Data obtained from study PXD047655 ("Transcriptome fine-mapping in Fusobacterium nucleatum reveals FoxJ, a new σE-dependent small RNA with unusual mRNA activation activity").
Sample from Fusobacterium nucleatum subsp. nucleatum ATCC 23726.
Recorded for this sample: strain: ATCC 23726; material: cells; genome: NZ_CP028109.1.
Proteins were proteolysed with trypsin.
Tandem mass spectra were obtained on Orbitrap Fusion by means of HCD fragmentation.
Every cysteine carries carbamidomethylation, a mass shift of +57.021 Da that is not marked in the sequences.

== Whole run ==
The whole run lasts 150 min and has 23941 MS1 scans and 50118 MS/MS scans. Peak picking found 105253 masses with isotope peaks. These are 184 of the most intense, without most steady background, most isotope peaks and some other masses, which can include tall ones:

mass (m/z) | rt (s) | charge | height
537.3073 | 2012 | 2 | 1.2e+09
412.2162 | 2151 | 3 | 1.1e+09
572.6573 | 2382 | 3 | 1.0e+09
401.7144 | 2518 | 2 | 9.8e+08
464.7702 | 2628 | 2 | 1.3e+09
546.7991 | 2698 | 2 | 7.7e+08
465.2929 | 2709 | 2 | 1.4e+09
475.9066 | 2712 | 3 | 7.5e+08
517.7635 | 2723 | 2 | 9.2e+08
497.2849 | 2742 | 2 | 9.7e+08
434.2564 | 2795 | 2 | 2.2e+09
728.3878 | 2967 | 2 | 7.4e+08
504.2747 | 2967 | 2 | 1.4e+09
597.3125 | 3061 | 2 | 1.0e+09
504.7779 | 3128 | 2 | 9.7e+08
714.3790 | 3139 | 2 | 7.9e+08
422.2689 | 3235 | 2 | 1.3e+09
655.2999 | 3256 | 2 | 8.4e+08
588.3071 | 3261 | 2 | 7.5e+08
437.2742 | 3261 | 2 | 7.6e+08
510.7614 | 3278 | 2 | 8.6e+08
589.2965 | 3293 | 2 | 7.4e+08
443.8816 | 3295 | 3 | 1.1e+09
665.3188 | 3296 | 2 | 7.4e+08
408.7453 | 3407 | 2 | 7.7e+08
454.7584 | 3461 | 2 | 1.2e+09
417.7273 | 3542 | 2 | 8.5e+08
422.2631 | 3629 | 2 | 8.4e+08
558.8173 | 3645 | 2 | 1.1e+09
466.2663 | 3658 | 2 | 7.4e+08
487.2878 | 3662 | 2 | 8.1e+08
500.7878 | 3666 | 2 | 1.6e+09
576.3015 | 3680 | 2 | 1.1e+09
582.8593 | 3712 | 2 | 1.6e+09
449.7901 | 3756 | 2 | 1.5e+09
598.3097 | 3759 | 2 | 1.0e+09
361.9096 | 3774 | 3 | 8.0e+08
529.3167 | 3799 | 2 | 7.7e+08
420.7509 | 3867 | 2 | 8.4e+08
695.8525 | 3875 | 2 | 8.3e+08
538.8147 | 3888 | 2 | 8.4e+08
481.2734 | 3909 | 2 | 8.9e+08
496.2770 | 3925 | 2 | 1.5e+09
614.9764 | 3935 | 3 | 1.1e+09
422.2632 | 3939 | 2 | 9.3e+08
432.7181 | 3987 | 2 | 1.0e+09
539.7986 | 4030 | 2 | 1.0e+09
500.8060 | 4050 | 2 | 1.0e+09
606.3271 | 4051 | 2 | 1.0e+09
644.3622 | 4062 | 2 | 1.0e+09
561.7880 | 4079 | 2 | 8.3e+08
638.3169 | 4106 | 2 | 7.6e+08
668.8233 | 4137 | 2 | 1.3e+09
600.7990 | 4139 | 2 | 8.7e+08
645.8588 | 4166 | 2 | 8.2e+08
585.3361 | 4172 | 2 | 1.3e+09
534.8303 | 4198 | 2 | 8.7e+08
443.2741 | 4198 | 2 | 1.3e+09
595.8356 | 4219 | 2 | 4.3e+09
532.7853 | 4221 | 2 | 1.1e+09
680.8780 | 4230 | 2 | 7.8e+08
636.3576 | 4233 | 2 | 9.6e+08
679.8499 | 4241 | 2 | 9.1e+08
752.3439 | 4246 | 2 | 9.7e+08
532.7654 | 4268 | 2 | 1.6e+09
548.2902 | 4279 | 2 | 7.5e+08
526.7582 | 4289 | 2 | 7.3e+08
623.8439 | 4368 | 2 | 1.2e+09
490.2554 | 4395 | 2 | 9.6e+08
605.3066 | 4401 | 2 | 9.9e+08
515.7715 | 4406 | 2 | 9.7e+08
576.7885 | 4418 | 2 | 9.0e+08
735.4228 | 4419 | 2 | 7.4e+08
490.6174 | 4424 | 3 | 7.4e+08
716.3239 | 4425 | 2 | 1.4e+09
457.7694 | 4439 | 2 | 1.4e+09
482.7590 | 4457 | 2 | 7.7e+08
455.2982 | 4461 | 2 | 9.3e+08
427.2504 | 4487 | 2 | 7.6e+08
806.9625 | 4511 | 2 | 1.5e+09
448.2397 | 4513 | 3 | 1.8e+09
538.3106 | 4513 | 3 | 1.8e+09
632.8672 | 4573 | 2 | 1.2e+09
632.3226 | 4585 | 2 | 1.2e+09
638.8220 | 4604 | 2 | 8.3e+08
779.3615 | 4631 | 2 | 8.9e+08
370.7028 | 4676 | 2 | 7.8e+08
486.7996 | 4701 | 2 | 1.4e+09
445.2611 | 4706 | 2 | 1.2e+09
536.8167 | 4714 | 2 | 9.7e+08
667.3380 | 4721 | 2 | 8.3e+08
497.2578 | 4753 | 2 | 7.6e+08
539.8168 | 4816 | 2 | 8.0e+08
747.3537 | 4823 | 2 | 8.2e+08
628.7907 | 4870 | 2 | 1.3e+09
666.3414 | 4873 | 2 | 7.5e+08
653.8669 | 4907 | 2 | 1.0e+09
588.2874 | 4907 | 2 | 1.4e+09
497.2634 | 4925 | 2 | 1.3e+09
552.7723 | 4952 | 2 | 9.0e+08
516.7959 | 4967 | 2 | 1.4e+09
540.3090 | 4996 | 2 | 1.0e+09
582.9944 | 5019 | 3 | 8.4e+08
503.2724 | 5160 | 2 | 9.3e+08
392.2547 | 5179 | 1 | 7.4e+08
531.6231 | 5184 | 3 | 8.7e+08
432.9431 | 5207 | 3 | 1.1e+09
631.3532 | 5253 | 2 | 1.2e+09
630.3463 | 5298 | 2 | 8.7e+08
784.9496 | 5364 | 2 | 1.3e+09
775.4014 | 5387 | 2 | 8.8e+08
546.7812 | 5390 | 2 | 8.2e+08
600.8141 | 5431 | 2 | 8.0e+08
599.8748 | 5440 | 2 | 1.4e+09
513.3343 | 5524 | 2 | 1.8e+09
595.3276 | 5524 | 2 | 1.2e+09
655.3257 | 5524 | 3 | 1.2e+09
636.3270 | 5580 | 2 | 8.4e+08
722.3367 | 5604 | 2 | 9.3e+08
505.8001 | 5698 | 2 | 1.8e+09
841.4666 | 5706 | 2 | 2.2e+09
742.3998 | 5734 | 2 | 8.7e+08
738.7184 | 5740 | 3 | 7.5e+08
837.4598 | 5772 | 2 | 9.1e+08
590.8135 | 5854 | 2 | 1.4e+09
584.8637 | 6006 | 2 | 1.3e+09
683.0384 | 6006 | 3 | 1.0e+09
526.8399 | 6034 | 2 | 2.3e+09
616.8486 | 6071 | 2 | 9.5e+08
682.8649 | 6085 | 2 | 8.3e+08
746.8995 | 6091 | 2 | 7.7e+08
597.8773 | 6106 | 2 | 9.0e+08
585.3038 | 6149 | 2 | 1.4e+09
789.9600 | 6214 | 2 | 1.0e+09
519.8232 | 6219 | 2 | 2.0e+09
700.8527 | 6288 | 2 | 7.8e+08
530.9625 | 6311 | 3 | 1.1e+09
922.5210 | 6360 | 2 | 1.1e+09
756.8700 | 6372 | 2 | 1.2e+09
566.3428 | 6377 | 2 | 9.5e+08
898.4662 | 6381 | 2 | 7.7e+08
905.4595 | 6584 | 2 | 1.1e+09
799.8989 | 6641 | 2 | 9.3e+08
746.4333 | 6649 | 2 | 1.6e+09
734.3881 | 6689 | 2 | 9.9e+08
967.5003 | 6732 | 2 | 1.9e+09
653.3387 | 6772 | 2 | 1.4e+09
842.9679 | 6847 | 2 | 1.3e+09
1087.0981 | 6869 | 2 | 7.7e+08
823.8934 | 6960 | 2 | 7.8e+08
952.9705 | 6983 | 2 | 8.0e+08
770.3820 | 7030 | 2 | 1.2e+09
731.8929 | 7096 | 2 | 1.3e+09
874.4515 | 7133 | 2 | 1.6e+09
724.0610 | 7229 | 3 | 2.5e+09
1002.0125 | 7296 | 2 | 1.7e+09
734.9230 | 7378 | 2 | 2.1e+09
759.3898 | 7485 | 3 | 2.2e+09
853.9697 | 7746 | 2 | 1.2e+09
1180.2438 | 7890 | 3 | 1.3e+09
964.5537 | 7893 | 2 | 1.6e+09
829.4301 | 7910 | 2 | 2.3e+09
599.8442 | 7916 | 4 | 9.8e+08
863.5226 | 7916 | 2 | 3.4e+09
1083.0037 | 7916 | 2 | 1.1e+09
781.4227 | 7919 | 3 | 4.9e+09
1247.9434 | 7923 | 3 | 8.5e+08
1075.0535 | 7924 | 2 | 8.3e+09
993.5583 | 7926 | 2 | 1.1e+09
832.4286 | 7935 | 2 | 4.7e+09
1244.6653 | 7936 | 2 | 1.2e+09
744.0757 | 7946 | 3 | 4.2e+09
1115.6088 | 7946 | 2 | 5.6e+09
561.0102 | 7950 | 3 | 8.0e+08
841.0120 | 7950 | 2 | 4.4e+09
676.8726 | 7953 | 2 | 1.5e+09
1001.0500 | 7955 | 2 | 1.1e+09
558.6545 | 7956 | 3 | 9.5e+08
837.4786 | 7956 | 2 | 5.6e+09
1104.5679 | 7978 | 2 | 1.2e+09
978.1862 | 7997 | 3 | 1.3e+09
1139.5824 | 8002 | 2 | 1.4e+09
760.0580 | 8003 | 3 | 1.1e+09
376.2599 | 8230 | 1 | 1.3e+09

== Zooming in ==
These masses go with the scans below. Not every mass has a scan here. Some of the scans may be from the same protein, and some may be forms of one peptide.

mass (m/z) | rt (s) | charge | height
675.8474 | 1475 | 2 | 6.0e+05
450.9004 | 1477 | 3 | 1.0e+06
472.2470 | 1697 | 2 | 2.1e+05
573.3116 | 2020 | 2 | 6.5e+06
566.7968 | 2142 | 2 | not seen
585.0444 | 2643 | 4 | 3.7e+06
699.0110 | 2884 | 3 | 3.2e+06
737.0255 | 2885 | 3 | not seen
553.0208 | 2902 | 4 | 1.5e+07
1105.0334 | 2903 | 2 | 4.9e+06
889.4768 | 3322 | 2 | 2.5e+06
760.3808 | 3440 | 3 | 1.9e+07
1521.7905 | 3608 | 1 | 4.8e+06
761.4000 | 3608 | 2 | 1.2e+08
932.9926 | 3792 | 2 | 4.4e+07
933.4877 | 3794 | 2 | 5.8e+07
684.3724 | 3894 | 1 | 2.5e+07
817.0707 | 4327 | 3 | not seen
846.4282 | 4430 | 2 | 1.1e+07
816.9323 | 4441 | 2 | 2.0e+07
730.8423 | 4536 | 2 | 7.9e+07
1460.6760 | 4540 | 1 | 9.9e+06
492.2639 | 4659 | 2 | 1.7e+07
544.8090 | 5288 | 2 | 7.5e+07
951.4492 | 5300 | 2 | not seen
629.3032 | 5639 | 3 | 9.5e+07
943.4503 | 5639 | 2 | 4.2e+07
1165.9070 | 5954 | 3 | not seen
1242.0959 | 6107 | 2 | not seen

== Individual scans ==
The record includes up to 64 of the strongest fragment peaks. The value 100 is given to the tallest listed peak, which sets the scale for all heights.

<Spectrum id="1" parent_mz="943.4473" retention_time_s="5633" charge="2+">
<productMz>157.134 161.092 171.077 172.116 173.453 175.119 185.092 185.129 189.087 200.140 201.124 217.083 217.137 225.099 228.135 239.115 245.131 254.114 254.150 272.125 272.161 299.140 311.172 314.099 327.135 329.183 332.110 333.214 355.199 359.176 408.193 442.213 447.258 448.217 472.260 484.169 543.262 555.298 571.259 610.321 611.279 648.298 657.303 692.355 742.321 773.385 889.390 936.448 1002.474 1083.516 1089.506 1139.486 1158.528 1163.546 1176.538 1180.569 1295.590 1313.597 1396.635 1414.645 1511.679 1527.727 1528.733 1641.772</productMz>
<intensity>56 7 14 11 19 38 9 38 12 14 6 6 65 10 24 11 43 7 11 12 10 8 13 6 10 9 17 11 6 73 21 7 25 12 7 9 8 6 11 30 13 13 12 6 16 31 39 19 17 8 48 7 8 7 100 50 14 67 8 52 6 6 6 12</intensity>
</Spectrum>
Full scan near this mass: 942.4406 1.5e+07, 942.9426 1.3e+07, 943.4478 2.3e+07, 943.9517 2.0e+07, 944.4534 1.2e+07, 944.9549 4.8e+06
Suggested sequence: MINLTHSSIFMYSADR
How sure: almost certain
Matched peaks: 1176.538 [y10]; 359.176 [b3]; 1313.597 [y11]; 217.137 [a2]; 1414.645 [y12]; 1089.506 [y9]; 245.131 [b2]; 889.390 [y7]; 175.119 [y1]; 228.135 [internal IN]; 1002.474 [y8]; 742.321 [y6]; 200.140 [internal IN-28]; 1295.590 [y11-18]; 648.298 [y11-18(2+)]; 611.279 [y5]; 311.172 [internal NLT-18]; 448.217 [y4]; 1641.772 [y14]; 657.303 [y11(2+)]; 239.115 [internal TH]; 225.099 [internal HS]; 329.183 [internal NLT]; 1158.528 [y10-18]; 1396.635 [y12-18]; 472.260 [b4]; 201.124 [internal SI]; 1528.733 [y13+i]; 1527.727 [y13]; 555.298 [b5-18]; 692.355 [b6-18]
Probably co-isolated: ALSTTDDPFYYYNSVK/2 at m/z 942.44, with 185.129 [b2]; 272.161 [b3]; 333.214 [y3]; 447.258 [y4]; 610.321 [y5]; 773.385 [y6]; 936.448 [y7]; 1083.516 [y8]; 1180.569 [y9]; 1511.679 [y12]

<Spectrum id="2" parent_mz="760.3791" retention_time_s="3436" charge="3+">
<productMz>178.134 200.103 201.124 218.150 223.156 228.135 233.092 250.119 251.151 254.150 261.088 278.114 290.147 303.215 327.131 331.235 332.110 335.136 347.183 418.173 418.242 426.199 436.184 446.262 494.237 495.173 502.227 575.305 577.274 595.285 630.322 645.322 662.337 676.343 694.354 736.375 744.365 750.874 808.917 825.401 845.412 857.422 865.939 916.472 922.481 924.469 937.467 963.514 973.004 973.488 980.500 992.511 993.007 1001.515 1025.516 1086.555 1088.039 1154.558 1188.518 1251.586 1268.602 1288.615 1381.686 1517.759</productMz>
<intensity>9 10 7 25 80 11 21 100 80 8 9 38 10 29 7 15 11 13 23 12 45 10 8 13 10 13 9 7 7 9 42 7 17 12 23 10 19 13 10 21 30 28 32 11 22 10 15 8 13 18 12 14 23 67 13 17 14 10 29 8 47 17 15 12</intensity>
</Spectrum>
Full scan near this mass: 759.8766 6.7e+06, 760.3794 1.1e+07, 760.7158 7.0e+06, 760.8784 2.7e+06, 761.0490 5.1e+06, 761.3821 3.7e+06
Suggested sequence: NYGTINVSK[Methyl]SDLQTNPDDRK
How sure: highly likely
Matched peaks: 250.119 [a2]; 1001.515 [y18(2+)]; 418.242 [y3]; 630.322 [y5]; 278.114 [b2]; 865.939 [y15(2+)]; 845.412 [y7]; 303.215 [y2]; 857.422 [y15-17(2+)]; 993.007 [y18-17(2+)]; 922.481 [y16(2+)]; 744.365 [y6]; 1086.555 [y9]; 1288.615 [y11]; 992.511 [y18-18(2+)]; 973.004 [y17(2+)]; 750.874 [y13-17(2+)]; 335.136 [b3]; 418.173 [b4-18]; 1517.759 [y13]; 228.135 [internal IN]; 808.917 [y14(2+)]; 261.088 [b2-17]; 436.184 [b4]; 645.322 [b12-17(2+)]; 327.131 [internal NPD]

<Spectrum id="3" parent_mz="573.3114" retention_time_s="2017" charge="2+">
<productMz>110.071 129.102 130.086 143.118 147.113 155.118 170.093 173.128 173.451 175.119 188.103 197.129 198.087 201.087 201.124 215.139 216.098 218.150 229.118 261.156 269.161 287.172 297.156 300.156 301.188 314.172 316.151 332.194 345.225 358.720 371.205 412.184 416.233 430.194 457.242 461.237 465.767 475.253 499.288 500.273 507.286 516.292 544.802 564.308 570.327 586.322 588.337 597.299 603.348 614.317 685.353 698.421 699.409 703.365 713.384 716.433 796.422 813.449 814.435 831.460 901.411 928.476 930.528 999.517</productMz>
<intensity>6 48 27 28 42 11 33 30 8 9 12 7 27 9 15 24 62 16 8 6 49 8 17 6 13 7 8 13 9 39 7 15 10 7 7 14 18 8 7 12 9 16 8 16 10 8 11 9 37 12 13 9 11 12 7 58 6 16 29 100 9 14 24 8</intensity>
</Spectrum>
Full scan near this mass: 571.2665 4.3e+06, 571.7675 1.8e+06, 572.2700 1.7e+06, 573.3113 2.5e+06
Suggested sequence: GGTVDIK[Methyl]ENAK
How sure: about even
Close rivals: GGTVDIKE[Methyl]NAK [less likely]
These differ only in where the modification sits.
Matched peaks (top candidate): 831.460 [y7]; 216.098 [b3]; 716.433 [y6]; 129.102 [y1-18]; 147.113 [y1]; 358.720 [y6(2+)]; 603.348 [y5]; 814.435 [b8]; 198.087 [b3-18]; 130.086 [y1-17]; 930.528 [y8]; 465.767 [y8(2+)]; 297.156 [b4-18]; 516.292 [y9(2+)]; 564.308 [parent-18(2+)]; 813.449 [y7-18]; 218.150 [y2]; 201.124 [y2-17]; 412.184 [b5-18]; 461.237 [y4]; 928.476 [b9]; 332.194 [y3]; 500.273 [internal DIK[Methyl]E]; 188.103 [a3]; 699.409 [y6-17]; 416.233 [y7(2+)]; 698.421 [y6-18]; 507.286 [y9-18(2+)]; 544.802 [y10(2+)]; 229.118 [internal DI]; 586.322 [y5-17]; 316.151 [internal TVD]; 999.517 [b10]; 430.194 [b5]; 499.288 [internal IK[Methyl]EN]; 457.242 [internal K[Methyl]ENA]; 796.422 [b8-18]

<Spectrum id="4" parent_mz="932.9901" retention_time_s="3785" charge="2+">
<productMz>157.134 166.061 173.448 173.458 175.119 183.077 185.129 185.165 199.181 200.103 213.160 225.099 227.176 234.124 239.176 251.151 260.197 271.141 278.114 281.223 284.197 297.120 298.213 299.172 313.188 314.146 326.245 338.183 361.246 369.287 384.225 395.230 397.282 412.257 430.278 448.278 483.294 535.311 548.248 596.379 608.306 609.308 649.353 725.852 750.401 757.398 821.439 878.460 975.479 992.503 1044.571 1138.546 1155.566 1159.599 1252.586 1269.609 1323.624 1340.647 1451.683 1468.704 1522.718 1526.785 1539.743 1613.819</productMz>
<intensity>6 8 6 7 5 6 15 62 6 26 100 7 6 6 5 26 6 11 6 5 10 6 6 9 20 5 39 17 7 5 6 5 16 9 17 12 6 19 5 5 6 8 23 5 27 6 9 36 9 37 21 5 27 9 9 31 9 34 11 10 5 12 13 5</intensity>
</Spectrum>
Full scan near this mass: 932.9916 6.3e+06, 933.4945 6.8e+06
Suggested sequence: VIIAQANYNGATNSSTIK
How sure: almost certain
Matched peaks: 213.160 [b2]; 185.165 [a2]; 326.245 [b3]; 992.503 [y10]; 878.460 [y9]; 1340.647 [y13]; 1269.609 [y12]; 750.401 [y7]; 1155.566 [y11]; 200.103 [internal AQ]; 649.353 [y6]; 313.188 [internal IAQ]; 535.311 [y5]; 397.282 [b4]; 185.129 [internal IA]; 1539.743 [y15]; 448.278 [y4]; 1451.683 [y14-17]; 271.141 [internal AQA]; 1468.704 [y14]; 1323.624 [y13-17]; 1252.586 [y12-17]; 821.439 [y8]; 975.479 [y10-17]; 361.246 [y3]; 384.225 [internal IAQA]; 157.134 [internal IA-28]; 199.181 [internal II-28]; 278.114 [internal NY]; 298.213 [internal IIA]; 260.197 [y2]; 227.176 [internal II]; 1522.718 [y15-17]; 596.379 [b6]; 725.852 [y14-18(2+)]; 314.146 [internal QAN]; 369.287 [a4]; 1138.546 [y11-17]

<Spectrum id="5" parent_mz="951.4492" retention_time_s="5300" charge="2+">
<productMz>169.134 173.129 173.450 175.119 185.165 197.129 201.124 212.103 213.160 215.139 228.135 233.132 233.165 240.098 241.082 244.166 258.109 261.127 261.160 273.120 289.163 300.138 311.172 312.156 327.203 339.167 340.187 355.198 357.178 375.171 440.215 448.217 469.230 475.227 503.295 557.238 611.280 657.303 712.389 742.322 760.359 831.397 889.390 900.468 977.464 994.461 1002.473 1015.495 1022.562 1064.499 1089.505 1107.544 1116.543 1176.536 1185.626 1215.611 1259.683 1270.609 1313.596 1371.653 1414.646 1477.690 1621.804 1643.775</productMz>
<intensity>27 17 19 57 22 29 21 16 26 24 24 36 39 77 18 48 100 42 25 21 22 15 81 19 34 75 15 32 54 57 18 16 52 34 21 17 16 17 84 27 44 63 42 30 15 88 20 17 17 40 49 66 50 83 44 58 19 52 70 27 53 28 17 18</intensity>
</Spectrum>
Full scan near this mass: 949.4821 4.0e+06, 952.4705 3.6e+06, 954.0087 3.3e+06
Compared with scan 1, the neutral mass is about 16.00 Da heavier. The peaks in common include that scan's y6, y7, y8, y9, y10, y11, y11(2+) and y12. Moved by the same mass: that scan's b3 to 375.171.
Suggested sequence: M[Oxidation]INLTHSSIFMYSADR
How sure: almost certain
Matched peaks: 1176.536 [y10]; 311.172 [b3-64]; 1313.596 [y11]; 375.171 [b3]; 175.119 [y1]; 1414.646 [y12]; 1089.505 [y9]; 261.127 [b2]; 889.390 [y7]; 233.132 [a2]; 197.129 [b2-64]; 742.322 [y6]; 273.120 [y2-17]; 1002.473 [y8]; 657.303 [y11(2+)]; 448.217 [y4]; 611.280 [y5]
Probably co-isolated: EQVMSIVTDSTPLEEPK/2 at m/z 951.97, with 244.166 [y2]; 258.109 [b2]; 357.178 [b3]; 712.389 [y6]; 900.468 [y8]; 1015.495 [y9]; 1116.543 [y10]; 1215.611 [y11]

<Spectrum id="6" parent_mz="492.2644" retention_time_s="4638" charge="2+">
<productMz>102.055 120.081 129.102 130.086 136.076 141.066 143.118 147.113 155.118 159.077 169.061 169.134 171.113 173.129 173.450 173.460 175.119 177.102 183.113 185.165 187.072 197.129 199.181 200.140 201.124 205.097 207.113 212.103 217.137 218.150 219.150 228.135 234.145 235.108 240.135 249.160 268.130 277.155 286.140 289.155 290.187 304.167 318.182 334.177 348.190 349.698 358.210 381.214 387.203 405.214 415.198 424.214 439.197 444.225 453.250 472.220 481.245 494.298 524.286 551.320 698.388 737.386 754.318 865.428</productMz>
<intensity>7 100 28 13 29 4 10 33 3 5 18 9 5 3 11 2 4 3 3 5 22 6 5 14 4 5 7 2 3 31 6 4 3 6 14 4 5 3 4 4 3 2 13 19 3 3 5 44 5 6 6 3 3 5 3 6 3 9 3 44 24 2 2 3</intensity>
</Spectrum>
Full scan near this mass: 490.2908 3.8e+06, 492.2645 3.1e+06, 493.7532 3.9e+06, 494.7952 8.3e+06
Suggested sequence: EGVFGIYAK
How sure: almost certain
Matched peaks: 120.081 [immonium F]; 551.320 [y5]; 381.214 [y3]; 147.113 [y1]; 218.150 [y2]; 136.076 [immonium Y]; 129.102 [y1-18]; 698.388 [y6]; 187.072 [b2]; 334.177 [internal GIY]; 169.061 [b2-18]; 200.140 [y2-18]; 130.086 [y1-17]; 318.182 [internal FGI]; 143.118 [internal GI-28]; 494.298 [y4]; 102.055 [a1]; 207.113 [internal YA-28]; 415.198 [b4-18]; 405.214 [internal GIYA]; 472.220 [b5-18]; 235.108 [internal YA]; 171.113 [internal GI]; 205.097 [internal FG]; 159.077 [a2]; 268.130 [b3-18]; 201.124 [y2-17]; 286.140 [b3]; 249.160 [internal IY-28]; 277.155 [internal IY]; 348.190 [internal IYA]; 177.102 [internal FG-28]; 481.245 [internal FGIY]; 349.698 [y6(2+)]; 304.167 [internal GVF]

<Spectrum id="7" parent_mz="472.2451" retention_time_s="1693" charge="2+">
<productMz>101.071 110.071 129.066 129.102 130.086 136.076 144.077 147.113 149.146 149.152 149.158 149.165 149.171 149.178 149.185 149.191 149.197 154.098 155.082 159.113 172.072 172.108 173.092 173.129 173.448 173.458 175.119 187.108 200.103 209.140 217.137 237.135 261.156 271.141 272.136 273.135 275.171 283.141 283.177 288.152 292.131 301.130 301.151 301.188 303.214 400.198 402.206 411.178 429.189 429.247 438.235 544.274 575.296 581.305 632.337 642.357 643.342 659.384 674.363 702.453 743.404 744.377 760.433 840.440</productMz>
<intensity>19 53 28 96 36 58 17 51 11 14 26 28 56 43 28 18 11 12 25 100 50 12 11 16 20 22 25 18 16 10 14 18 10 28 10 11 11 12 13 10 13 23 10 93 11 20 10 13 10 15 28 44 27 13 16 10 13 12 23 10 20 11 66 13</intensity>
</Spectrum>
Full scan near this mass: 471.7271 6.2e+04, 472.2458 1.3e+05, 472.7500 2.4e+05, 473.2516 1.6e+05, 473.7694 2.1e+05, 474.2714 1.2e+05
Suggested sequence: GAATVN[Deamidated]GAPGK
How sure: almost certain
Matched peaks: 129.102 [y1-18]; 301.188 [y3]; 147.113 [y1]; 544.274 [y6]; 130.086 [y1-17]; 129.066 [b2]; 101.071 [a2]; 187.108 [y2-17]; 200.103 [b3]; 429.247 [y5]; 643.342 [y7]; 283.177 [y3-18]; 283.141 [b4-18]; 172.108 [a3]; 301.151 [b4]

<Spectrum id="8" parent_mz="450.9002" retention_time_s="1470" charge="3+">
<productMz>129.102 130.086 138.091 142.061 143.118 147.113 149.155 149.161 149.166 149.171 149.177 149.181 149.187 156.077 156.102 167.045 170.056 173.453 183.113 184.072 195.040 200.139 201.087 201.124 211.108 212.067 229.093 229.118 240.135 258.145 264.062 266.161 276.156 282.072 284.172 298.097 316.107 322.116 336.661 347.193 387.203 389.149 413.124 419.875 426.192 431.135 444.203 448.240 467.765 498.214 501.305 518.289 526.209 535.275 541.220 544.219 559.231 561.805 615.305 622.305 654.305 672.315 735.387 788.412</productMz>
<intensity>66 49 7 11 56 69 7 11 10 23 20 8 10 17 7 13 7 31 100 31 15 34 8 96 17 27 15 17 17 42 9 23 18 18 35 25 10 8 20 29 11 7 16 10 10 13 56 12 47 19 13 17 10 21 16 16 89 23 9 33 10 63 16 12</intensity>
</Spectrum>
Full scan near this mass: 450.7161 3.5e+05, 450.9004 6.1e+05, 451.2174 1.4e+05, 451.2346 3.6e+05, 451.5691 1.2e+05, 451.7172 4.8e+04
Suggested sequence: NNSTGK[Methyl]ISSTAEK
How sure: highly likely
Matched peaks: 147.113 [y1]; 129.102 [y1-18]; 130.086 [y1-17]; 467.765 [y9(2+)]; 258.145 [y2-18]; 622.305 [y6]; 347.193 [y3]; 212.067 [b2-17]; 561.805 [y11(2+)]; 535.275 [y5]; 276.156 [y2]; 518.289 [y10(2+)]; 735.387 [y7]; 229.093 [b2]; 448.240 [y4]

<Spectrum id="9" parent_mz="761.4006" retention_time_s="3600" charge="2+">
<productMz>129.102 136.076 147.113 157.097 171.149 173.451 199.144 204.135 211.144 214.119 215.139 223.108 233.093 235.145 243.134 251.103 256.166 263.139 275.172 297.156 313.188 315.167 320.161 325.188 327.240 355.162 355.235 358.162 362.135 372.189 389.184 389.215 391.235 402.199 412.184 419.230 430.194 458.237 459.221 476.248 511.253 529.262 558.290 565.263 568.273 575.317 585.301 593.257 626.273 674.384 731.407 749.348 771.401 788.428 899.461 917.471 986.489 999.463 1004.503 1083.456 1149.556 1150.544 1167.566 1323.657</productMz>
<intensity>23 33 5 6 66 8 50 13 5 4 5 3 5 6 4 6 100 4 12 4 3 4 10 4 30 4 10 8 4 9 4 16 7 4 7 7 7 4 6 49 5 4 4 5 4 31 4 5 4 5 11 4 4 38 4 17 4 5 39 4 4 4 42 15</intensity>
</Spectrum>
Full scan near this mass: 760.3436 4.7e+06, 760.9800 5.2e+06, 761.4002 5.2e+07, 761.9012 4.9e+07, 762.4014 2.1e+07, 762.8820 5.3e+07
Suggested sequence: VVGVYSEGGVVSNAGK
How sure: almost certain
Matched peaks: 256.166 [b3]; 171.149 [a2]; 199.144 [b2]; 476.248 [y5]; 1167.566 [y12]; 1004.503 [y11]; 788.428 [y9]; 136.076 [immonium Y]; 575.317 [y6]; 327.240 [a4]; 129.102 [y1-18]; 917.471 [y10]; 389.215 [y4]; 1323.657 [y14]; 204.135 [y2]; 275.172 [y3]; 731.407 [y8]; 355.235 [b4]; 320.161 [internal GVY]; 372.189 [y4-17]; 419.230 [internal VGVY]; 251.103 [internal YS]; 459.221 [y5-17]; 235.145 [internal VY-28]; 157.097 [internal VG]; 233.093 [internal YS-18]; 147.113 [y1]; 674.384 [y7]; 1150.544 [y12-17]; 558.290 [y6-17]; 263.139 [internal VY]; 771.401 [y9-17]; 1149.556 [y12-18]; 458.237 [y5-18]; 986.489 [y11-18]; 214.119 [internal GGV]; 899.461 [y10-18]; 313.188 [internal GGVV]; 223.108 [internal YS-28]

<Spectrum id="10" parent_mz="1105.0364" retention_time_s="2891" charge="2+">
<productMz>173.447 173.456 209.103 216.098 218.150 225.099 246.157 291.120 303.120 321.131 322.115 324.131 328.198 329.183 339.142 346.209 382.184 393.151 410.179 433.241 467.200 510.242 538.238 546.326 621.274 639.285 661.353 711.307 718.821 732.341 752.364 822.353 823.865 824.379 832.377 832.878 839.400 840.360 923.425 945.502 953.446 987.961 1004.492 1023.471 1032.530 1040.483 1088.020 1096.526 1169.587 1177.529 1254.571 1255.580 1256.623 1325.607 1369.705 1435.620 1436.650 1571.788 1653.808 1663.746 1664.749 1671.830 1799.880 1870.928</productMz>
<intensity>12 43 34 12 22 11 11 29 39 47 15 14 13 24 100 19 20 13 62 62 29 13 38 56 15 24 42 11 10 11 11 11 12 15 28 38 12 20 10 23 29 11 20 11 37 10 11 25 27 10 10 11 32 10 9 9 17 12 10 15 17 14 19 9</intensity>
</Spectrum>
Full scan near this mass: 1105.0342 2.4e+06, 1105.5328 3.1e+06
Suggested sequence: NSHAGATSNISHSGNIDLSQAK
How sure: almost certain
Matched peaks: 339.142 [b3]; 410.179 [b4]; 433.241 [y4]; 546.326 [y5]; 321.131 [b3-18]; 661.353 [y6]; 832.878 [b17(2+)+i]; 538.238 [b6]; 1032.530 [y10]; 209.103 [internal HA]; 1256.623 [y12]; 467.200 [b5]; 953.446 [b10]; 832.377 [b17(2+)]; 1169.587 [y11]; 1096.526 [parent-17(2+)]; 329.183 [y3-17]; 639.285 [b7]; 945.502 [y9]; 218.150 [y2]; 840.360 [b9]; 382.184 [a4]; 1004.492 [y20(2+)]; 346.209 [y3]; 1799.880 [y18]; 1664.749 [b17+i]; 621.274 [b7-18]; 1663.746 [b17]; 322.115 [b3-17]; 1671.830 [y16]; 328.198 [y3-18]; 510.242 [a6]; 393.151 [b4-17]; 823.865 [b17-17(2+)]; 216.098 [internal SQ]; 1023.471 [b21-17(2+)]; 822.353 [b9-18]; 225.099 [internal SH]; 1653.808 [y16-18]; 1177.529 [b12]; 1040.483 [b11]; 923.425 [b19-18(2+)]; 1870.928 [y19]; 1369.705 [y13]; 1435.620 [b15]

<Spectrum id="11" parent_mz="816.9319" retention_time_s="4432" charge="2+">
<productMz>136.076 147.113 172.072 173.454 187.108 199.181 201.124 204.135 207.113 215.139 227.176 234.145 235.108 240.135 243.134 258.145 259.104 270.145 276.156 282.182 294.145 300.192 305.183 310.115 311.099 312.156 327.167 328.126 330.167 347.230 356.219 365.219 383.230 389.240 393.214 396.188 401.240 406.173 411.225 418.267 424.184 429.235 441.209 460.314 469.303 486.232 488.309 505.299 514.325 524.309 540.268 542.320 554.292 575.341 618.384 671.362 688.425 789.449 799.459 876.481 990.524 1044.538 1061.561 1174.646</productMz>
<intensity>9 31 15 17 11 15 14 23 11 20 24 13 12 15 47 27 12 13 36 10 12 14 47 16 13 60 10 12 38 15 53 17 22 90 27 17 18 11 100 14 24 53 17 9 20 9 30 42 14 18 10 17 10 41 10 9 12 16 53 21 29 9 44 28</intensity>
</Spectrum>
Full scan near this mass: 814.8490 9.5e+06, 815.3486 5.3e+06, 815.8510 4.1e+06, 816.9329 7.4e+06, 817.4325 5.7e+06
Suggested sequence: GNSSLLANSGNISITGK
How sure: almost certain
Matched peaks: 305.183 [y3]; 1061.561 [y11]; 505.299 [y5]; 147.113 [y1]; 990.524 [y10]; 1174.646 [y12]; 204.135 [y2]; 876.481 [y9]; 401.240 [y4-17]; 441.209 [b5-18]; 789.449 [y8]; 172.072 [b2]; 418.267 [y4]; 259.104 [b3]; 328.126 [b4-18]; 187.108 [y2-17]; 554.292 [b6-18]; 618.384 [y6]; 1044.538 [y11-17]

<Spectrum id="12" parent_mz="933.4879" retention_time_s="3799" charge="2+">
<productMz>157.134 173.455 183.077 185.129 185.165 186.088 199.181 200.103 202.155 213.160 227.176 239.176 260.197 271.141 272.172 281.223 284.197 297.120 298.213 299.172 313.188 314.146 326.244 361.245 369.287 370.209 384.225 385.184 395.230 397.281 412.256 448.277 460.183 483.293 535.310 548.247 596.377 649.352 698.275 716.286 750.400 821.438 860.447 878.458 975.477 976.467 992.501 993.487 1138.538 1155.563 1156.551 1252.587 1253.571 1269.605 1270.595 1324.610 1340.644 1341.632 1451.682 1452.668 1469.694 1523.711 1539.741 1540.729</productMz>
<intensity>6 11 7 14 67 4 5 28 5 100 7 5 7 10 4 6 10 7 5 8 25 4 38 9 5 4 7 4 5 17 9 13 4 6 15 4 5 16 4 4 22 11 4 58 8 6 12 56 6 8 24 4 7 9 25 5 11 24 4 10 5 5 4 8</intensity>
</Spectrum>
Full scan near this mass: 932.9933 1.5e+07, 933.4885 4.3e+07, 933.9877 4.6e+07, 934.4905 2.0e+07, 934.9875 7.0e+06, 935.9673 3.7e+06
Relative to scan 4, this peptide measures about 1.00 Da heavier. The peaks in common include scan 4's y2, y3, y4, y5, y6, y7, y8 and y9. Shifted by that mass: that scan's y10 to 993.487, y11 to 1156.551, y12 to 1270.595, y13 to 1341.632, y14 to 1469.694.
Suggested sequence: VIIAQANYN[Deamidated]GATNSSTIK
How sure: almost certain
Matched peaks: 213.160 [b2]; 185.165 [a2]; 878.458 [y9]; 993.487 [y10]; 326.244 [b3]; 200.103 [internal AQ]; 313.188 [internal IAQ]; 1270.595 [y12]; 1156.551 [y11]; 1341.632 [y13]; 750.400 [y7]; 397.281 [b4]; 649.352 [y6]; 535.310 [y5]; 185.129 [internal IA]; 448.277 [y4]; 821.438 [y8]; 1452.668 [y14-17]; 271.141 [internal AQA]; 361.245 [y3]; 1540.729 [y15]; 975.477 [y10-18]; 1253.571 [y12-17]; 384.225 [internal IAQA]; 227.176 [internal II]; 260.197 [y2]; 976.467 [y10-17]; 157.134 [internal IA-28]; 1138.538 [y11-18]; 298.213 [internal IIA]; 199.181 [internal II-28]; 1324.610 [y13-17]; 596.377 [b6]; 1469.694 [y14]; 1523.711 [y15-17]; 369.287 [a4]; 1451.682 [y14-18]; 1252.587 [y12-18]; 860.447 [y9-18]; 314.146 [internal QAN]; 385.184 [internal AQAN]; 186.088 [internal AN]

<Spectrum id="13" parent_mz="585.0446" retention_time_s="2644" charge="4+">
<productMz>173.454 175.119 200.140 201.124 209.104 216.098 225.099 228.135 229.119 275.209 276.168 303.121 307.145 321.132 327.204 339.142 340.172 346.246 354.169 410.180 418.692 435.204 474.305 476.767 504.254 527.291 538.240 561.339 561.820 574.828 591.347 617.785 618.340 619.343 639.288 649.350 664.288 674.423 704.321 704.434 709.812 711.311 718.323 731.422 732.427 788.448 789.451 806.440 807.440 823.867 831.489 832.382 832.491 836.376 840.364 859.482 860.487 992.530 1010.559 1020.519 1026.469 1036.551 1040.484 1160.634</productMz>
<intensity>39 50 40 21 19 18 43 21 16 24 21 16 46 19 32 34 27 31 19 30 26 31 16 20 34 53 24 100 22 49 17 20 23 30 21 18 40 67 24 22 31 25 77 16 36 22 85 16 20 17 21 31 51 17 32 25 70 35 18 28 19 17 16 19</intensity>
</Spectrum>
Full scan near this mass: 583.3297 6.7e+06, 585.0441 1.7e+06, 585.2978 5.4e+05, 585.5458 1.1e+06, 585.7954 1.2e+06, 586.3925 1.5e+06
Against scan 10, this peptide measures about 128.09 Da heavier. The peaks in common include that scan's b3, b4, b6, b7, b9, b11 and b17(2+). Moved by the same mass: scan 10's y2 to 346.246 (y3 here), y3 to 474.305 (y4 here), y4 to 561.339 (y5 here), y5 to 674.423 (y6 here), y6 to 789.451 (y7 here).
Suggested sequence: NSHAGATSNISHSGNIDLSQAKK
How sure: almost certain
Matched peaks: 561.339 [y5]; 789.451 [y7]; 718.323 [b15(2+)]; 674.423 [y6]; 225.099 [b5-18(2+)]; 339.142 [b3]; 840.364 [b9]; 832.382 [b17(2+)]; 709.812 [b15-17(2+)]; 346.246 [y3]; 410.180 [b4]; 275.209 [y2]; 538.240 [b6]; 639.288 [b7]; 1160.634 [y11]; 321.132 [b3-18]; 649.350 [y12(2+)]; 823.867 [b17-17(2+)]; 1040.484 [b11]; 474.305 [y4]

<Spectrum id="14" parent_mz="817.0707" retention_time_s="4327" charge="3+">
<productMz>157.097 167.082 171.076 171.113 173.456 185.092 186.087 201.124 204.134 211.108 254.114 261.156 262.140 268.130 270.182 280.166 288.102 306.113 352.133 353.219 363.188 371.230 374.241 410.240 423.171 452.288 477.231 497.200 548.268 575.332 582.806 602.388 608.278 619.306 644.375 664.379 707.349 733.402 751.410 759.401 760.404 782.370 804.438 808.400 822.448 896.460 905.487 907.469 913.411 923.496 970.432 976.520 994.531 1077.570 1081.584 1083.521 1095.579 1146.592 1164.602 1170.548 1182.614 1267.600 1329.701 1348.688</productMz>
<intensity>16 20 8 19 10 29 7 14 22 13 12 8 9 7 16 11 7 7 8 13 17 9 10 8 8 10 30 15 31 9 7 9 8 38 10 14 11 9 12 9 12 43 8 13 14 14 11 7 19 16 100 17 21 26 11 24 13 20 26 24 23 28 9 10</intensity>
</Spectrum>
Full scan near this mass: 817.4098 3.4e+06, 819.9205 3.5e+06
Suggested sequence: GIVTVGHSATATSPSIGMYAANTDK
How sure: almost certain
Matched peaks: 970.432 [y9]; 782.370 [y7]; 619.306 [y6]; 548.268 [y5]; 477.231 [y4]; 185.092 [internal SP]; 1267.600 [y12]; 1077.570 [b12-18]; 1164.602 [b13-18]; 1170.548 [y11]; 1083.521 [y10]; 1182.614 [b13]; 994.531 [b11]; 167.082 [internal SP-18]; 913.411 [y8]; 171.113 [b2]; 976.520 [b11-18]; 363.188 [y3]; 923.496 [b10]; 270.182 [b3]; 157.097 [internal VG]; 822.448 [b9]; 664.379 [b7]; 201.124 [internal VT]; 1095.579 [b12]; 353.219 [b4-18]; 751.410 [b8]; 905.487 [b10-18]; 1348.688 [b15-18]; 452.288 [b5-18]; 371.230 [b4]; 733.402 [b8-18]; 262.140 [y2]; 804.438 [b9-18]; 352.133 [internal GMY]; 423.171 [internal GMYA]; 186.087 [internal AN]; 582.806 [b13-18(2+)]

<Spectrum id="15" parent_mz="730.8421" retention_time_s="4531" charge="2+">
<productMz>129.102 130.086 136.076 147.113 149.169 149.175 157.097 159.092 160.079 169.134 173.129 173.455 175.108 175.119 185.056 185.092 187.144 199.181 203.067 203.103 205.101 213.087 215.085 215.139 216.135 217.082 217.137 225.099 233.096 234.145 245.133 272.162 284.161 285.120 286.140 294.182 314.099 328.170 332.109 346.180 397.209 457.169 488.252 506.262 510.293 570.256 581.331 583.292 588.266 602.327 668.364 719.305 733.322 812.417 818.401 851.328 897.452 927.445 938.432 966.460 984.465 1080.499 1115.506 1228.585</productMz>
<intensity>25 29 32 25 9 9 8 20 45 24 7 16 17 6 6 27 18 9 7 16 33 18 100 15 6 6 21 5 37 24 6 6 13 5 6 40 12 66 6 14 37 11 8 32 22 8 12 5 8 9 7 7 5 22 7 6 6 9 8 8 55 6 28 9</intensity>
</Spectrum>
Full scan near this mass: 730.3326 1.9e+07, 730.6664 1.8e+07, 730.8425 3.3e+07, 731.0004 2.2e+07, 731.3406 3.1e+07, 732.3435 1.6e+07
Suggested sequence: MTLMGDGSSALYSK
How sure: almost certain
Matched peaks: 215.085 [b2-18]; 328.170 [b3-18]; 984.465 [y10]; 397.209 [y3]; 233.096 [b2]; 205.101 [a2]; 136.076 [immonium Y]; 130.086 [y1-17]; 1115.506 [y11]; 147.113 [y1]; 129.102 [y1-18]; 234.145 [y2]; 510.293 [y4]; 812.417 [y8]; 217.137 [internal LM-28]; 187.144 [internal TL-28]; 215.139 [internal TL]; 346.180 [b3]; 581.331 [y5]; 1228.585 [y12]; 927.445 [y9]; 966.460 [y10-18]; 668.364 [y6]; 272.162 [internal SAL]; 216.135 [y2-18]; 245.133 [internal LM]

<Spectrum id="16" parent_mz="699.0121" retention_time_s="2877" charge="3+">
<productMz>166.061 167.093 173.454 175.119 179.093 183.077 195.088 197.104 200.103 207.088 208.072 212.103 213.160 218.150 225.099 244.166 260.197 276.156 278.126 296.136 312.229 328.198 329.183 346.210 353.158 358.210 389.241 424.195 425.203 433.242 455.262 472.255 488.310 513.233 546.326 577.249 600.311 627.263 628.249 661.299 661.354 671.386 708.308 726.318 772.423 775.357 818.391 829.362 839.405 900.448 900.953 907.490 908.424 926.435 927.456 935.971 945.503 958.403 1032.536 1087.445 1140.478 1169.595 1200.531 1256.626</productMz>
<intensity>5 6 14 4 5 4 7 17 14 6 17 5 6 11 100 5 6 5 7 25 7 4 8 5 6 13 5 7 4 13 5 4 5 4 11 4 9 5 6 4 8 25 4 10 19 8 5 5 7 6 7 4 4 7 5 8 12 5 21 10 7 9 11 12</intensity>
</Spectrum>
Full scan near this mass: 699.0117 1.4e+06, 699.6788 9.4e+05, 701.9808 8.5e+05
Against scan 10, this peptide measures about 114.04 Da lighter. The peaks in common include that scan's y3, y4, y5, y6, y9, y10, y11 and y12. Shifted by that mass: that scan's b3 to 225.099 (b2 here), b4 to 296.136 (b3 here), b5 to 353.158 (b4 here), b6 to 424.195 (b5 here), b9 to 726.318 (b8 here).
Suggested sequence: SHAGATSNISHSGNIDLSQAK
How sure: almost certain
Matched peaks: 225.099 [b2]; 296.136 [b3]; 1032.536 [y10]; 197.104 [a2]; 200.103 [internal QA]; 433.242 [y4]; 945.503 [y9]; 1256.626 [y12]; 218.150 [y2]; 546.326 [y5]; 726.318 [b8]; 1169.595 [y11]; 661.354 [y6]; 329.183 [y3-17]; 775.357 [b16(2+)]; 935.971 [y19(2+)]; 424.195 [b5]; 900.953 [y18(2+)+i]; 278.126 [b3-18]; 926.435 [b10]; 839.405 [b9]; 207.088 [b2-18]; 353.158 [b4]; 900.448 [y18(2+)]; 346.210 [y3]; 927.456 [y19-17(2+)]; 708.308 [b8-18]; 908.424 [b10-18]; 328.198 [y3-18]; 661.299 [b14(2+)]

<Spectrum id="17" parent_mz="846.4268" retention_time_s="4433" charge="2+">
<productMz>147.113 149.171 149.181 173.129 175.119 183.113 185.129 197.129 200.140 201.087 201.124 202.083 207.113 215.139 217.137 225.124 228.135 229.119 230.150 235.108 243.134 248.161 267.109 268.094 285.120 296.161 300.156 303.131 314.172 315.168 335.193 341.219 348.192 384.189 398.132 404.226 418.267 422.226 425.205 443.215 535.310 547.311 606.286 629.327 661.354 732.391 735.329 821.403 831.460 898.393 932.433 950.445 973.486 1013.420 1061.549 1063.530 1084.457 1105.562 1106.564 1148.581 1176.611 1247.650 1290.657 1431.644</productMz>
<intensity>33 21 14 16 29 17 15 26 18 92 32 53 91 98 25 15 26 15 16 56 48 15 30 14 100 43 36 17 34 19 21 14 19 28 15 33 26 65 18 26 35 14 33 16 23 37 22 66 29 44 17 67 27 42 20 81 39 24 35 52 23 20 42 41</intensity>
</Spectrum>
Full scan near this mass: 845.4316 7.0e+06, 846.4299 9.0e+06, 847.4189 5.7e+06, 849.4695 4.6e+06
Suggested sequence: NSTVNLLEGNDISSTK
How sure: almost certain
Matched peaks: 285.120 [b3-18]; 1063.530 [y10]; 950.445 [y9]; 821.403 [y8]; 422.226 [y4]; 202.083 [b2]; 1290.657 [y12]; 300.156 [internal LEG]; 535.310 [y5]; 147.113 [y1]; 384.189 [b4-18]; 1176.611 [y11]; 335.193 [y3]; 315.168 [internal TVN]; 932.433 [y9-18]; 303.131 [b3]; 230.150 [y2-18]; 629.327 [b6]; 248.161 [y2]; 341.219 [internal NLL]

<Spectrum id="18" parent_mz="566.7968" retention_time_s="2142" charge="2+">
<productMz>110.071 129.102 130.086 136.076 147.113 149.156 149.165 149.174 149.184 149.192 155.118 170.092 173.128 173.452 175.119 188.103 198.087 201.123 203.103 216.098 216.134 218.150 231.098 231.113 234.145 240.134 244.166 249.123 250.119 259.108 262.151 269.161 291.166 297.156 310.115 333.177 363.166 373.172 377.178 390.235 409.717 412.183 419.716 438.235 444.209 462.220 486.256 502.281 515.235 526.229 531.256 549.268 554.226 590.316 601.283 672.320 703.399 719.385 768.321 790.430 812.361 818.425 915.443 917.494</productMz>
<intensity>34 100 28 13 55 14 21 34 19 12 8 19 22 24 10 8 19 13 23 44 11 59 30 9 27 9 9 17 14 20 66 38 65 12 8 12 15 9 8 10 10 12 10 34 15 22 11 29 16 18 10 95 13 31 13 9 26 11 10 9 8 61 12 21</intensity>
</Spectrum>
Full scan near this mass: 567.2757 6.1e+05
Suggested sequence: GGTVDIKEN[Deamidated]AK
How sure: almost certain
Matched peaks: 129.102 [y1-18]; 818.425 [y7]; 218.150 [y2]; 147.113 [y1]; 216.098 [b3]; 590.316 [y5]; 130.086 [y1-17]; 703.399 [y6]; 462.220 [y4]; 917.494 [y8]; 198.087 [b3-18]; 444.209 [y4-18]; 201.123 [y2-17]; 915.443 [b9]; 412.183 [b5-18]; 297.156 [b4-18]; 333.177 [y3]; 486.256 [internal DIKE]; 409.717 [y7(2+)]; 373.172 [internal KEN[Deamidated]]; 188.103 [a3]

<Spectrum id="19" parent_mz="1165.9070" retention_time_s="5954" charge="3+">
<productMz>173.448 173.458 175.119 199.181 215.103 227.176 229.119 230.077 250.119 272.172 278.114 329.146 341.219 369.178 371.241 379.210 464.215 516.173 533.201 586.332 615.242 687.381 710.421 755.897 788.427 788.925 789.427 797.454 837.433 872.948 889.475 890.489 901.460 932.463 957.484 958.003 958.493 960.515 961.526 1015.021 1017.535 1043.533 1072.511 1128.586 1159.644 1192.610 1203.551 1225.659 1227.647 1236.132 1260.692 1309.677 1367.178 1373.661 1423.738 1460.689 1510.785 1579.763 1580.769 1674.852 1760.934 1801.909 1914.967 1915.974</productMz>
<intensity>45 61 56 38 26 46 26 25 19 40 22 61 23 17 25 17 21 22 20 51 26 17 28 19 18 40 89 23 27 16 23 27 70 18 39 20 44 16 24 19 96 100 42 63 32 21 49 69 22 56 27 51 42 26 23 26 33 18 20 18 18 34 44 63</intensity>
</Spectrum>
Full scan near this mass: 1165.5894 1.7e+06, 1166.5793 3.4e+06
Suggested sequence: VDNYGTIDFSQGIGNIGAYSYTK[Methyl]GATTTPNSIR
How sure: highly likely
Matched peaks: 1043.533 [y20(2+)]; 1017.535 [y10]; 901.460 [y17(2+)]; 1128.586 [y22(2+)]; 329.146 [b3]; 1236.132 [y24(2+)]; 175.119 [y1]; 1309.677 [y25(2+)]; 586.332 [y5]; 1367.178 [y26(2+)]; 1801.909 [y17]; 1510.785 [y14]; 1159.644 [y11]; 1260.692 [y12]; 837.433 [y15(2+)]; 215.103 [b2]; 229.119 [internal ID]; 230.077 [internal DN]; 889.475 [y8]; 278.114 [internal NY]; 1192.610 [y23(2+)]; 958.003 [y18(2+)]; 1015.021 [y19(2+)]; 755.897 [y14(2+)]; 250.119 [internal NY-28]; 788.427 [y7]; 687.381 [y6]; 872.948 [y16(2+)]; 960.515 [y9]

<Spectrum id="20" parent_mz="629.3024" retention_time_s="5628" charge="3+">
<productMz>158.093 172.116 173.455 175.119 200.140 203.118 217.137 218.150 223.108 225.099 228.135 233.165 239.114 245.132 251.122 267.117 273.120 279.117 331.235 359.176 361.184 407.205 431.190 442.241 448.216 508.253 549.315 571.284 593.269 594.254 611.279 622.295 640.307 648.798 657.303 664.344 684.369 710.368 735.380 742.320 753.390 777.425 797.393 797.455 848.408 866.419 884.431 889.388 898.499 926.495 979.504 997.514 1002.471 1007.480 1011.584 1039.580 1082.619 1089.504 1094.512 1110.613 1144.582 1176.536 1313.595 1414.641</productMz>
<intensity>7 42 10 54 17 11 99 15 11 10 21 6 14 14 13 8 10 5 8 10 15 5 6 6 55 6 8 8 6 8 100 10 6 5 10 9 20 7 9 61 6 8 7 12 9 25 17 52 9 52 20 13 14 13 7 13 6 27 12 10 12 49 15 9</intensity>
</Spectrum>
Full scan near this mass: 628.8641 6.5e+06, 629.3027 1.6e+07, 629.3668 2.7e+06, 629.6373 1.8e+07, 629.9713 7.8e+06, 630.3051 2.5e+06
The same neutral mass as scan 1, in a different charge state and at about the same time. Recurring here: that scan's y6, y7, y8, y9, y10, y11, y11(2+) and y12.
Suggested sequence: MINLTHSSIFMYSADR
How sure: almost certain
Matched peaks: 611.279 [y5]; 217.137 [a2]; 742.320 [y6]; 448.216 [y4]; 175.119 [y1]; 889.388 [y7]; 1176.536 [y10]; 1089.504 [y9]; 866.419 [b8-18]; 228.135 [internal IN]; 979.504 [b9-18]; 884.431 [b8]; 200.140 [internal IN-28]; 1313.595 [y11]; 361.184 [y3]; 1002.471 [y8]; 245.132 [b2]; 239.114 [internal TH]; 997.514 [b9]; 251.122 [internal FM-28]; 1144.582 [b10]; 657.303 [y11(2+)]; 359.176 [b3]; 225.099 [internal HS]; 273.120 [y2-17]; 1414.641 [y12]; 594.254 [y5-17]; 797.393 [b7]; 710.368 [b6]; 158.093 [y1-17]; 431.190 [y4-17]; 593.269 [y5-18]; 279.117 [internal FM]

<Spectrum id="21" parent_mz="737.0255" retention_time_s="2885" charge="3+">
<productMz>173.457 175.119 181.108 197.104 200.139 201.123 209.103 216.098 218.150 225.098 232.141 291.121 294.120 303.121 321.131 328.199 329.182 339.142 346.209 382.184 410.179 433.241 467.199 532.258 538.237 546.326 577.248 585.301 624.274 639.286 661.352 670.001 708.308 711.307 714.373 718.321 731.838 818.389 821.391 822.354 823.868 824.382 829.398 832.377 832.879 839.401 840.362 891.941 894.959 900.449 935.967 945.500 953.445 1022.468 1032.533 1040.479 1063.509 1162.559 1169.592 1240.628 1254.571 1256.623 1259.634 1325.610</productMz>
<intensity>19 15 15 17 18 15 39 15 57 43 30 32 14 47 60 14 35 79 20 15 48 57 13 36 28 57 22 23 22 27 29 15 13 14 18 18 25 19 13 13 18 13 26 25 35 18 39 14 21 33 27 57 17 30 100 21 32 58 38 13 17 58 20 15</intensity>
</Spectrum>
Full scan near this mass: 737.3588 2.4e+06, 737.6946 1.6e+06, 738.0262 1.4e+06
The same neutral mass as scan 10, at another charge and at about the same time. Recurring here: scan 10's y3, y4, y5, y6, y9, y10, y11 and y12.
Suggested sequence: NSHAGATSNISHSGNIDLSQAK
How sure: almost certain
Matched peaks: 1032.533 [y10]; 339.142 [b3]; 321.131 [b3-18]; 1256.623 [y12]; 218.150 [y2]; 433.241 [y4]; 546.326 [y5]; 945.500 [y9]; 410.179 [b4]; 225.098 [b5-18(2+)]; 840.362 [b9]; 209.103 [internal HA]; 1169.592 [y11]; 832.879 [b17(2+)+i]; 329.182 [y3-17]; 900.449 [y18(2+)]; 1022.468 [b11-18]; 661.352 [y6]; 538.237 [b6]; 639.286 [b7]; 935.967 [y19(2+)]; 832.377 [b17(2+)]; 585.301 [y11(2+)]; 624.274 [b13-17(2+)]; 1040.479 [b11]; 346.209 [y3]; 718.321 [b15(2+)]; 200.139 [y2-18]; 823.868 [b17-17(2+)]; 953.445 [b10]; 216.098 [internal SQ]; 670.001 [y20(3+)]; 201.123 [y2-17]; 181.108 [internal HA-28]; 382.184 [a4]; 891.941 [y18-17(2+)]; 328.199 [y3-18]; 822.354 [b9-18]; 467.199 [b5]; 708.308 [b8-18]

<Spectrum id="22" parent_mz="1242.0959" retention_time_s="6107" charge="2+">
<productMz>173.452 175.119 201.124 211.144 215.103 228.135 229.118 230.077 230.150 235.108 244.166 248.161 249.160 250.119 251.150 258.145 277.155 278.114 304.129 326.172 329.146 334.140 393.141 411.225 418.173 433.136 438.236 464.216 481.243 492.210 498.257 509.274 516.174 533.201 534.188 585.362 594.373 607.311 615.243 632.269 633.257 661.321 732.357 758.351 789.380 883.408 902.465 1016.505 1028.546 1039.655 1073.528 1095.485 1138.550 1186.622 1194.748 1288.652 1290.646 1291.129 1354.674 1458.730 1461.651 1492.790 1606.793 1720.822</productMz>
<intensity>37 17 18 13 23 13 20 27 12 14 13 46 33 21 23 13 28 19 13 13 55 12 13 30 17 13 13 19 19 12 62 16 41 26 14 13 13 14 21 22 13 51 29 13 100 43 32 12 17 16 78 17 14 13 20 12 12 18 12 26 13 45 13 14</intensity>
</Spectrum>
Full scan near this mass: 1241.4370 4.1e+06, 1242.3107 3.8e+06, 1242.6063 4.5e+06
Against scan 19, this peptide measures about 1012.52 Da lighter. The peaks in common include scan 19's b2 and b3. Shifted by that mass: that scan's y14 to 498.257 (y4 here), y17 to 789.380 (y7 here).
Suggested sequence: VDNYGTIDFSQGIGNIGAYSYTK
How sure: almost certain
Matched peaks: 789.380 [y7]; 1073.528 [y10]; 498.257 [y4]; 329.146 [b3]; 661.321 [y5]; 248.161 [y2]; 902.465 [y8]; 411.225 [y3]; 732.357 [y6]; 230.077 [internal DN]; 1458.730 [y14]; 215.103 [b2]; 632.269 [b6-18]; 250.119 [internal NY-28]; 229.118 [internal ID]; 278.114 [internal NY]; 464.216 [a4]; 201.124 [internal ID-28]; 235.108 [internal FS]; 1720.822 [y16]; 633.257 [b6-17]; 228.135 [internal NI]; 393.141 [internal DNY]; 1186.622 [y11]; 1354.674 [y13-17]; 492.210 [b4]; 1016.505 [y9]; 230.150 [y2-18]

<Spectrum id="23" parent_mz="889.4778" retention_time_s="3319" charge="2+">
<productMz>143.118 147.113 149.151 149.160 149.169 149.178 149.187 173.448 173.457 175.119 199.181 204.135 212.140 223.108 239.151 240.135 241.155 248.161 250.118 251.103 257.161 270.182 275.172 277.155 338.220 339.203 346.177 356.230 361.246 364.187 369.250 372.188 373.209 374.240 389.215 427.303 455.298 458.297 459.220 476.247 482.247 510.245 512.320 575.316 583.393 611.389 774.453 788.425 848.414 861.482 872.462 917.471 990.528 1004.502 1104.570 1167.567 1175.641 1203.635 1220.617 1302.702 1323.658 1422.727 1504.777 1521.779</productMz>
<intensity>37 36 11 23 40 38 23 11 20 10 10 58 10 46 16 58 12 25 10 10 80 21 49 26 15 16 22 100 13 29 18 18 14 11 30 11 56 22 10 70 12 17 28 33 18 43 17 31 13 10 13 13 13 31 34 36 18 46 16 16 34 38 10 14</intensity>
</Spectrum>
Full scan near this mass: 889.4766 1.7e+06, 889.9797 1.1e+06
Relative to scan 9, the neutral mass is about 256.15 Da heavier. Recurring here: scan 9's y4, y5, y6, y9, y10, y11, y12 and y14. Moved by the same mass: scan 9's b2 to 455.298 (b4 here), b3 to 512.320 (b5 here), b4 to 611.389 (b6 here).
Suggested sequence: NK[Methyl]VVGVYSEGGVVSNAGK
How sure: highly likely
Matched peaks: 356.230 [b3]; 257.161 [b2]; 476.247 [y5]; 240.135 [b2-17]; 204.135 [y2]; 455.298 [b4]; 275.172 [y3]; 1203.635 [b12]; 223.108 [internal YS-28]; 611.389 [b6]; 1422.727 [y15]; 147.113 [y1]; 1167.567 [y12]; 1323.658 [y14]; 1104.570 [b11]; 575.316 [y6]; 1004.502 [y11]; 788.425 [y9]; 389.215 [y4]; 512.320 [b5]; 583.393 [a6]; 372.188 [y4-17]; 1175.641 [a12]; 774.453 [b7]; 239.151 [b2-18]; 339.203 [b3-17]; 1302.702 [b13]; 338.220 [b3-18]; 990.528 [b9]; 917.471 [y10]; 427.303 [a4]; 1504.777 [y16-17]; 861.482 [b8]; 251.103 [internal YS]; 459.220 [y5-17]

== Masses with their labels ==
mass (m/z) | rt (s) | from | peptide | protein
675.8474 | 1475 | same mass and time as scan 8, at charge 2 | NNSTGK[Methyl]ISSTAEK | Autotransporter beta-domain protein (D5RDJ8)
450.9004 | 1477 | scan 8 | NNSTGK[Methyl]ISSTAEK | Autotransporter beta-domain protein (D5RDJ8)
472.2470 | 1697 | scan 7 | GAATVN[Deamidated]GAPGK | Autotransporter beta-domain protein (D5RDJ8)
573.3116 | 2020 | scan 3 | GGTVDIK[Methyl]ENAK (site uncertain) | Autotransporter beta-domain protein (D5RDJ8)
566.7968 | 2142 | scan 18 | GGTVDIKEN[Deamidated]AK | Autotransporter beta-domain protein (D5RDJ8)
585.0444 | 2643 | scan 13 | NSHAGATSNISHSGNIDLSQAKK | Autotransporter beta-domain protein (D5RDJ8)
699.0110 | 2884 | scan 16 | SHAGATSNISHSGNIDLSQAK | Autotransporter beta-domain protein (D5RDJ8)
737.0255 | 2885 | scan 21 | NSHAGATSNISHSGNIDLSQAK | Autotransporter beta-domain protein (D5RDJ8)
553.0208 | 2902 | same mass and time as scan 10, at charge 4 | NSHAGATSNISHSGNIDLSQAK | Autotransporter beta-domain protein (D5RDJ8)
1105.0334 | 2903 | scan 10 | NSHAGATSNISHSGNIDLSQAK | Autotransporter beta-domain protein (D5RDJ8)
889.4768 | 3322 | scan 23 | NK[Methyl]VVGVYSEGGVVSNAGK | Autotransporter beta-domain protein (D5RDJ8)
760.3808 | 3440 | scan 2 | NYGTINVSK[Methyl]SDLQTNPDDRK | Autotransporter beta-domain protein (D5RDJ8)
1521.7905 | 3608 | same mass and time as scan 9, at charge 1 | VVGVYSEGGVVSNAGK | Autotransporter beta-domain protein (D5RDJ8)
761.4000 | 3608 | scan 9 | VVGVYSEGGVVSNAGK | Autotransporter beta-domain protein (D5RDJ8)
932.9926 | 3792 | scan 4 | VIIAQANYNGATNSSTIK | Autotransporter beta-domain protein (D5RDJ8)
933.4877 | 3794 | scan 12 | VIIAQANYN[Deamidated]GATNSSTIK | Autotransporter beta-domain protein (D5RDJ8)
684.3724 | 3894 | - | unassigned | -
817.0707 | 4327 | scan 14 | GIVTVGHSATATSPSIGMYAANTDK | Autotransporter beta-domain protein (D5RDJ8)
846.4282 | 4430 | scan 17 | NSTVNLLEGNDISSTK | Autotransporter beta-domain protein (D5RDJ8)
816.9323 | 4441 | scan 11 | GNSSLLANSGNISITGK | Autotransporter beta-domain protein (D5RDJ8)
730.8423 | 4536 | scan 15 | MTLMGDGSSALYSK | Autotransporter beta-domain protein (D5RDJ8)
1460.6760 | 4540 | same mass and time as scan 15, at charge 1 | MTLMGDGSSALYSK | Autotransporter beta-domain protein (D5RDJ8)
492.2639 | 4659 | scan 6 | EGVFGIYAK | Autotransporter beta-domain protein (D5RDJ8)
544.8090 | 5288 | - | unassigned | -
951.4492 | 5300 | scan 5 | M[Oxidation]INLTHSSIFMYSADR | Autotransporter beta-domain protein (D5RDJ8)
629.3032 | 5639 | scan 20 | MINLTHSSIFMYSADR | Autotransporter beta-domain protein (D5RDJ8)
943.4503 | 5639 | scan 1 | MINLTHSSIFMYSADR | Autotransporter beta-domain protein (D5RDJ8)
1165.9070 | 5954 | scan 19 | VDNYGTIDFSQGIGNIGAYSYTK[Methyl]GATTTPNSIR | Autotransporter beta-domain protein (D5RDJ8)
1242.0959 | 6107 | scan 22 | VDNYGTIDFSQGIGNIGAYSYTK | Autotransporter beta-domain protein (D5RDJ8)

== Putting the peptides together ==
- Scans 1, 2, 3, 4, 5, 6, 7, 8, 9, 10, 11, 12, 13, 14, 15, 16, 17, 18, 19, 20, 21, 22 and 23: 18 peptides of Autotransporter beta-domain protein (HMPREF0397_1283, D5RDJ8). These scans cover residues 1031-1048, 1143-1174, 1227-1243, 1303-1361, 1404-1416, 1460-1484, 1528-1538, 1598-1613 and 1639-1691 of its 2368 residues.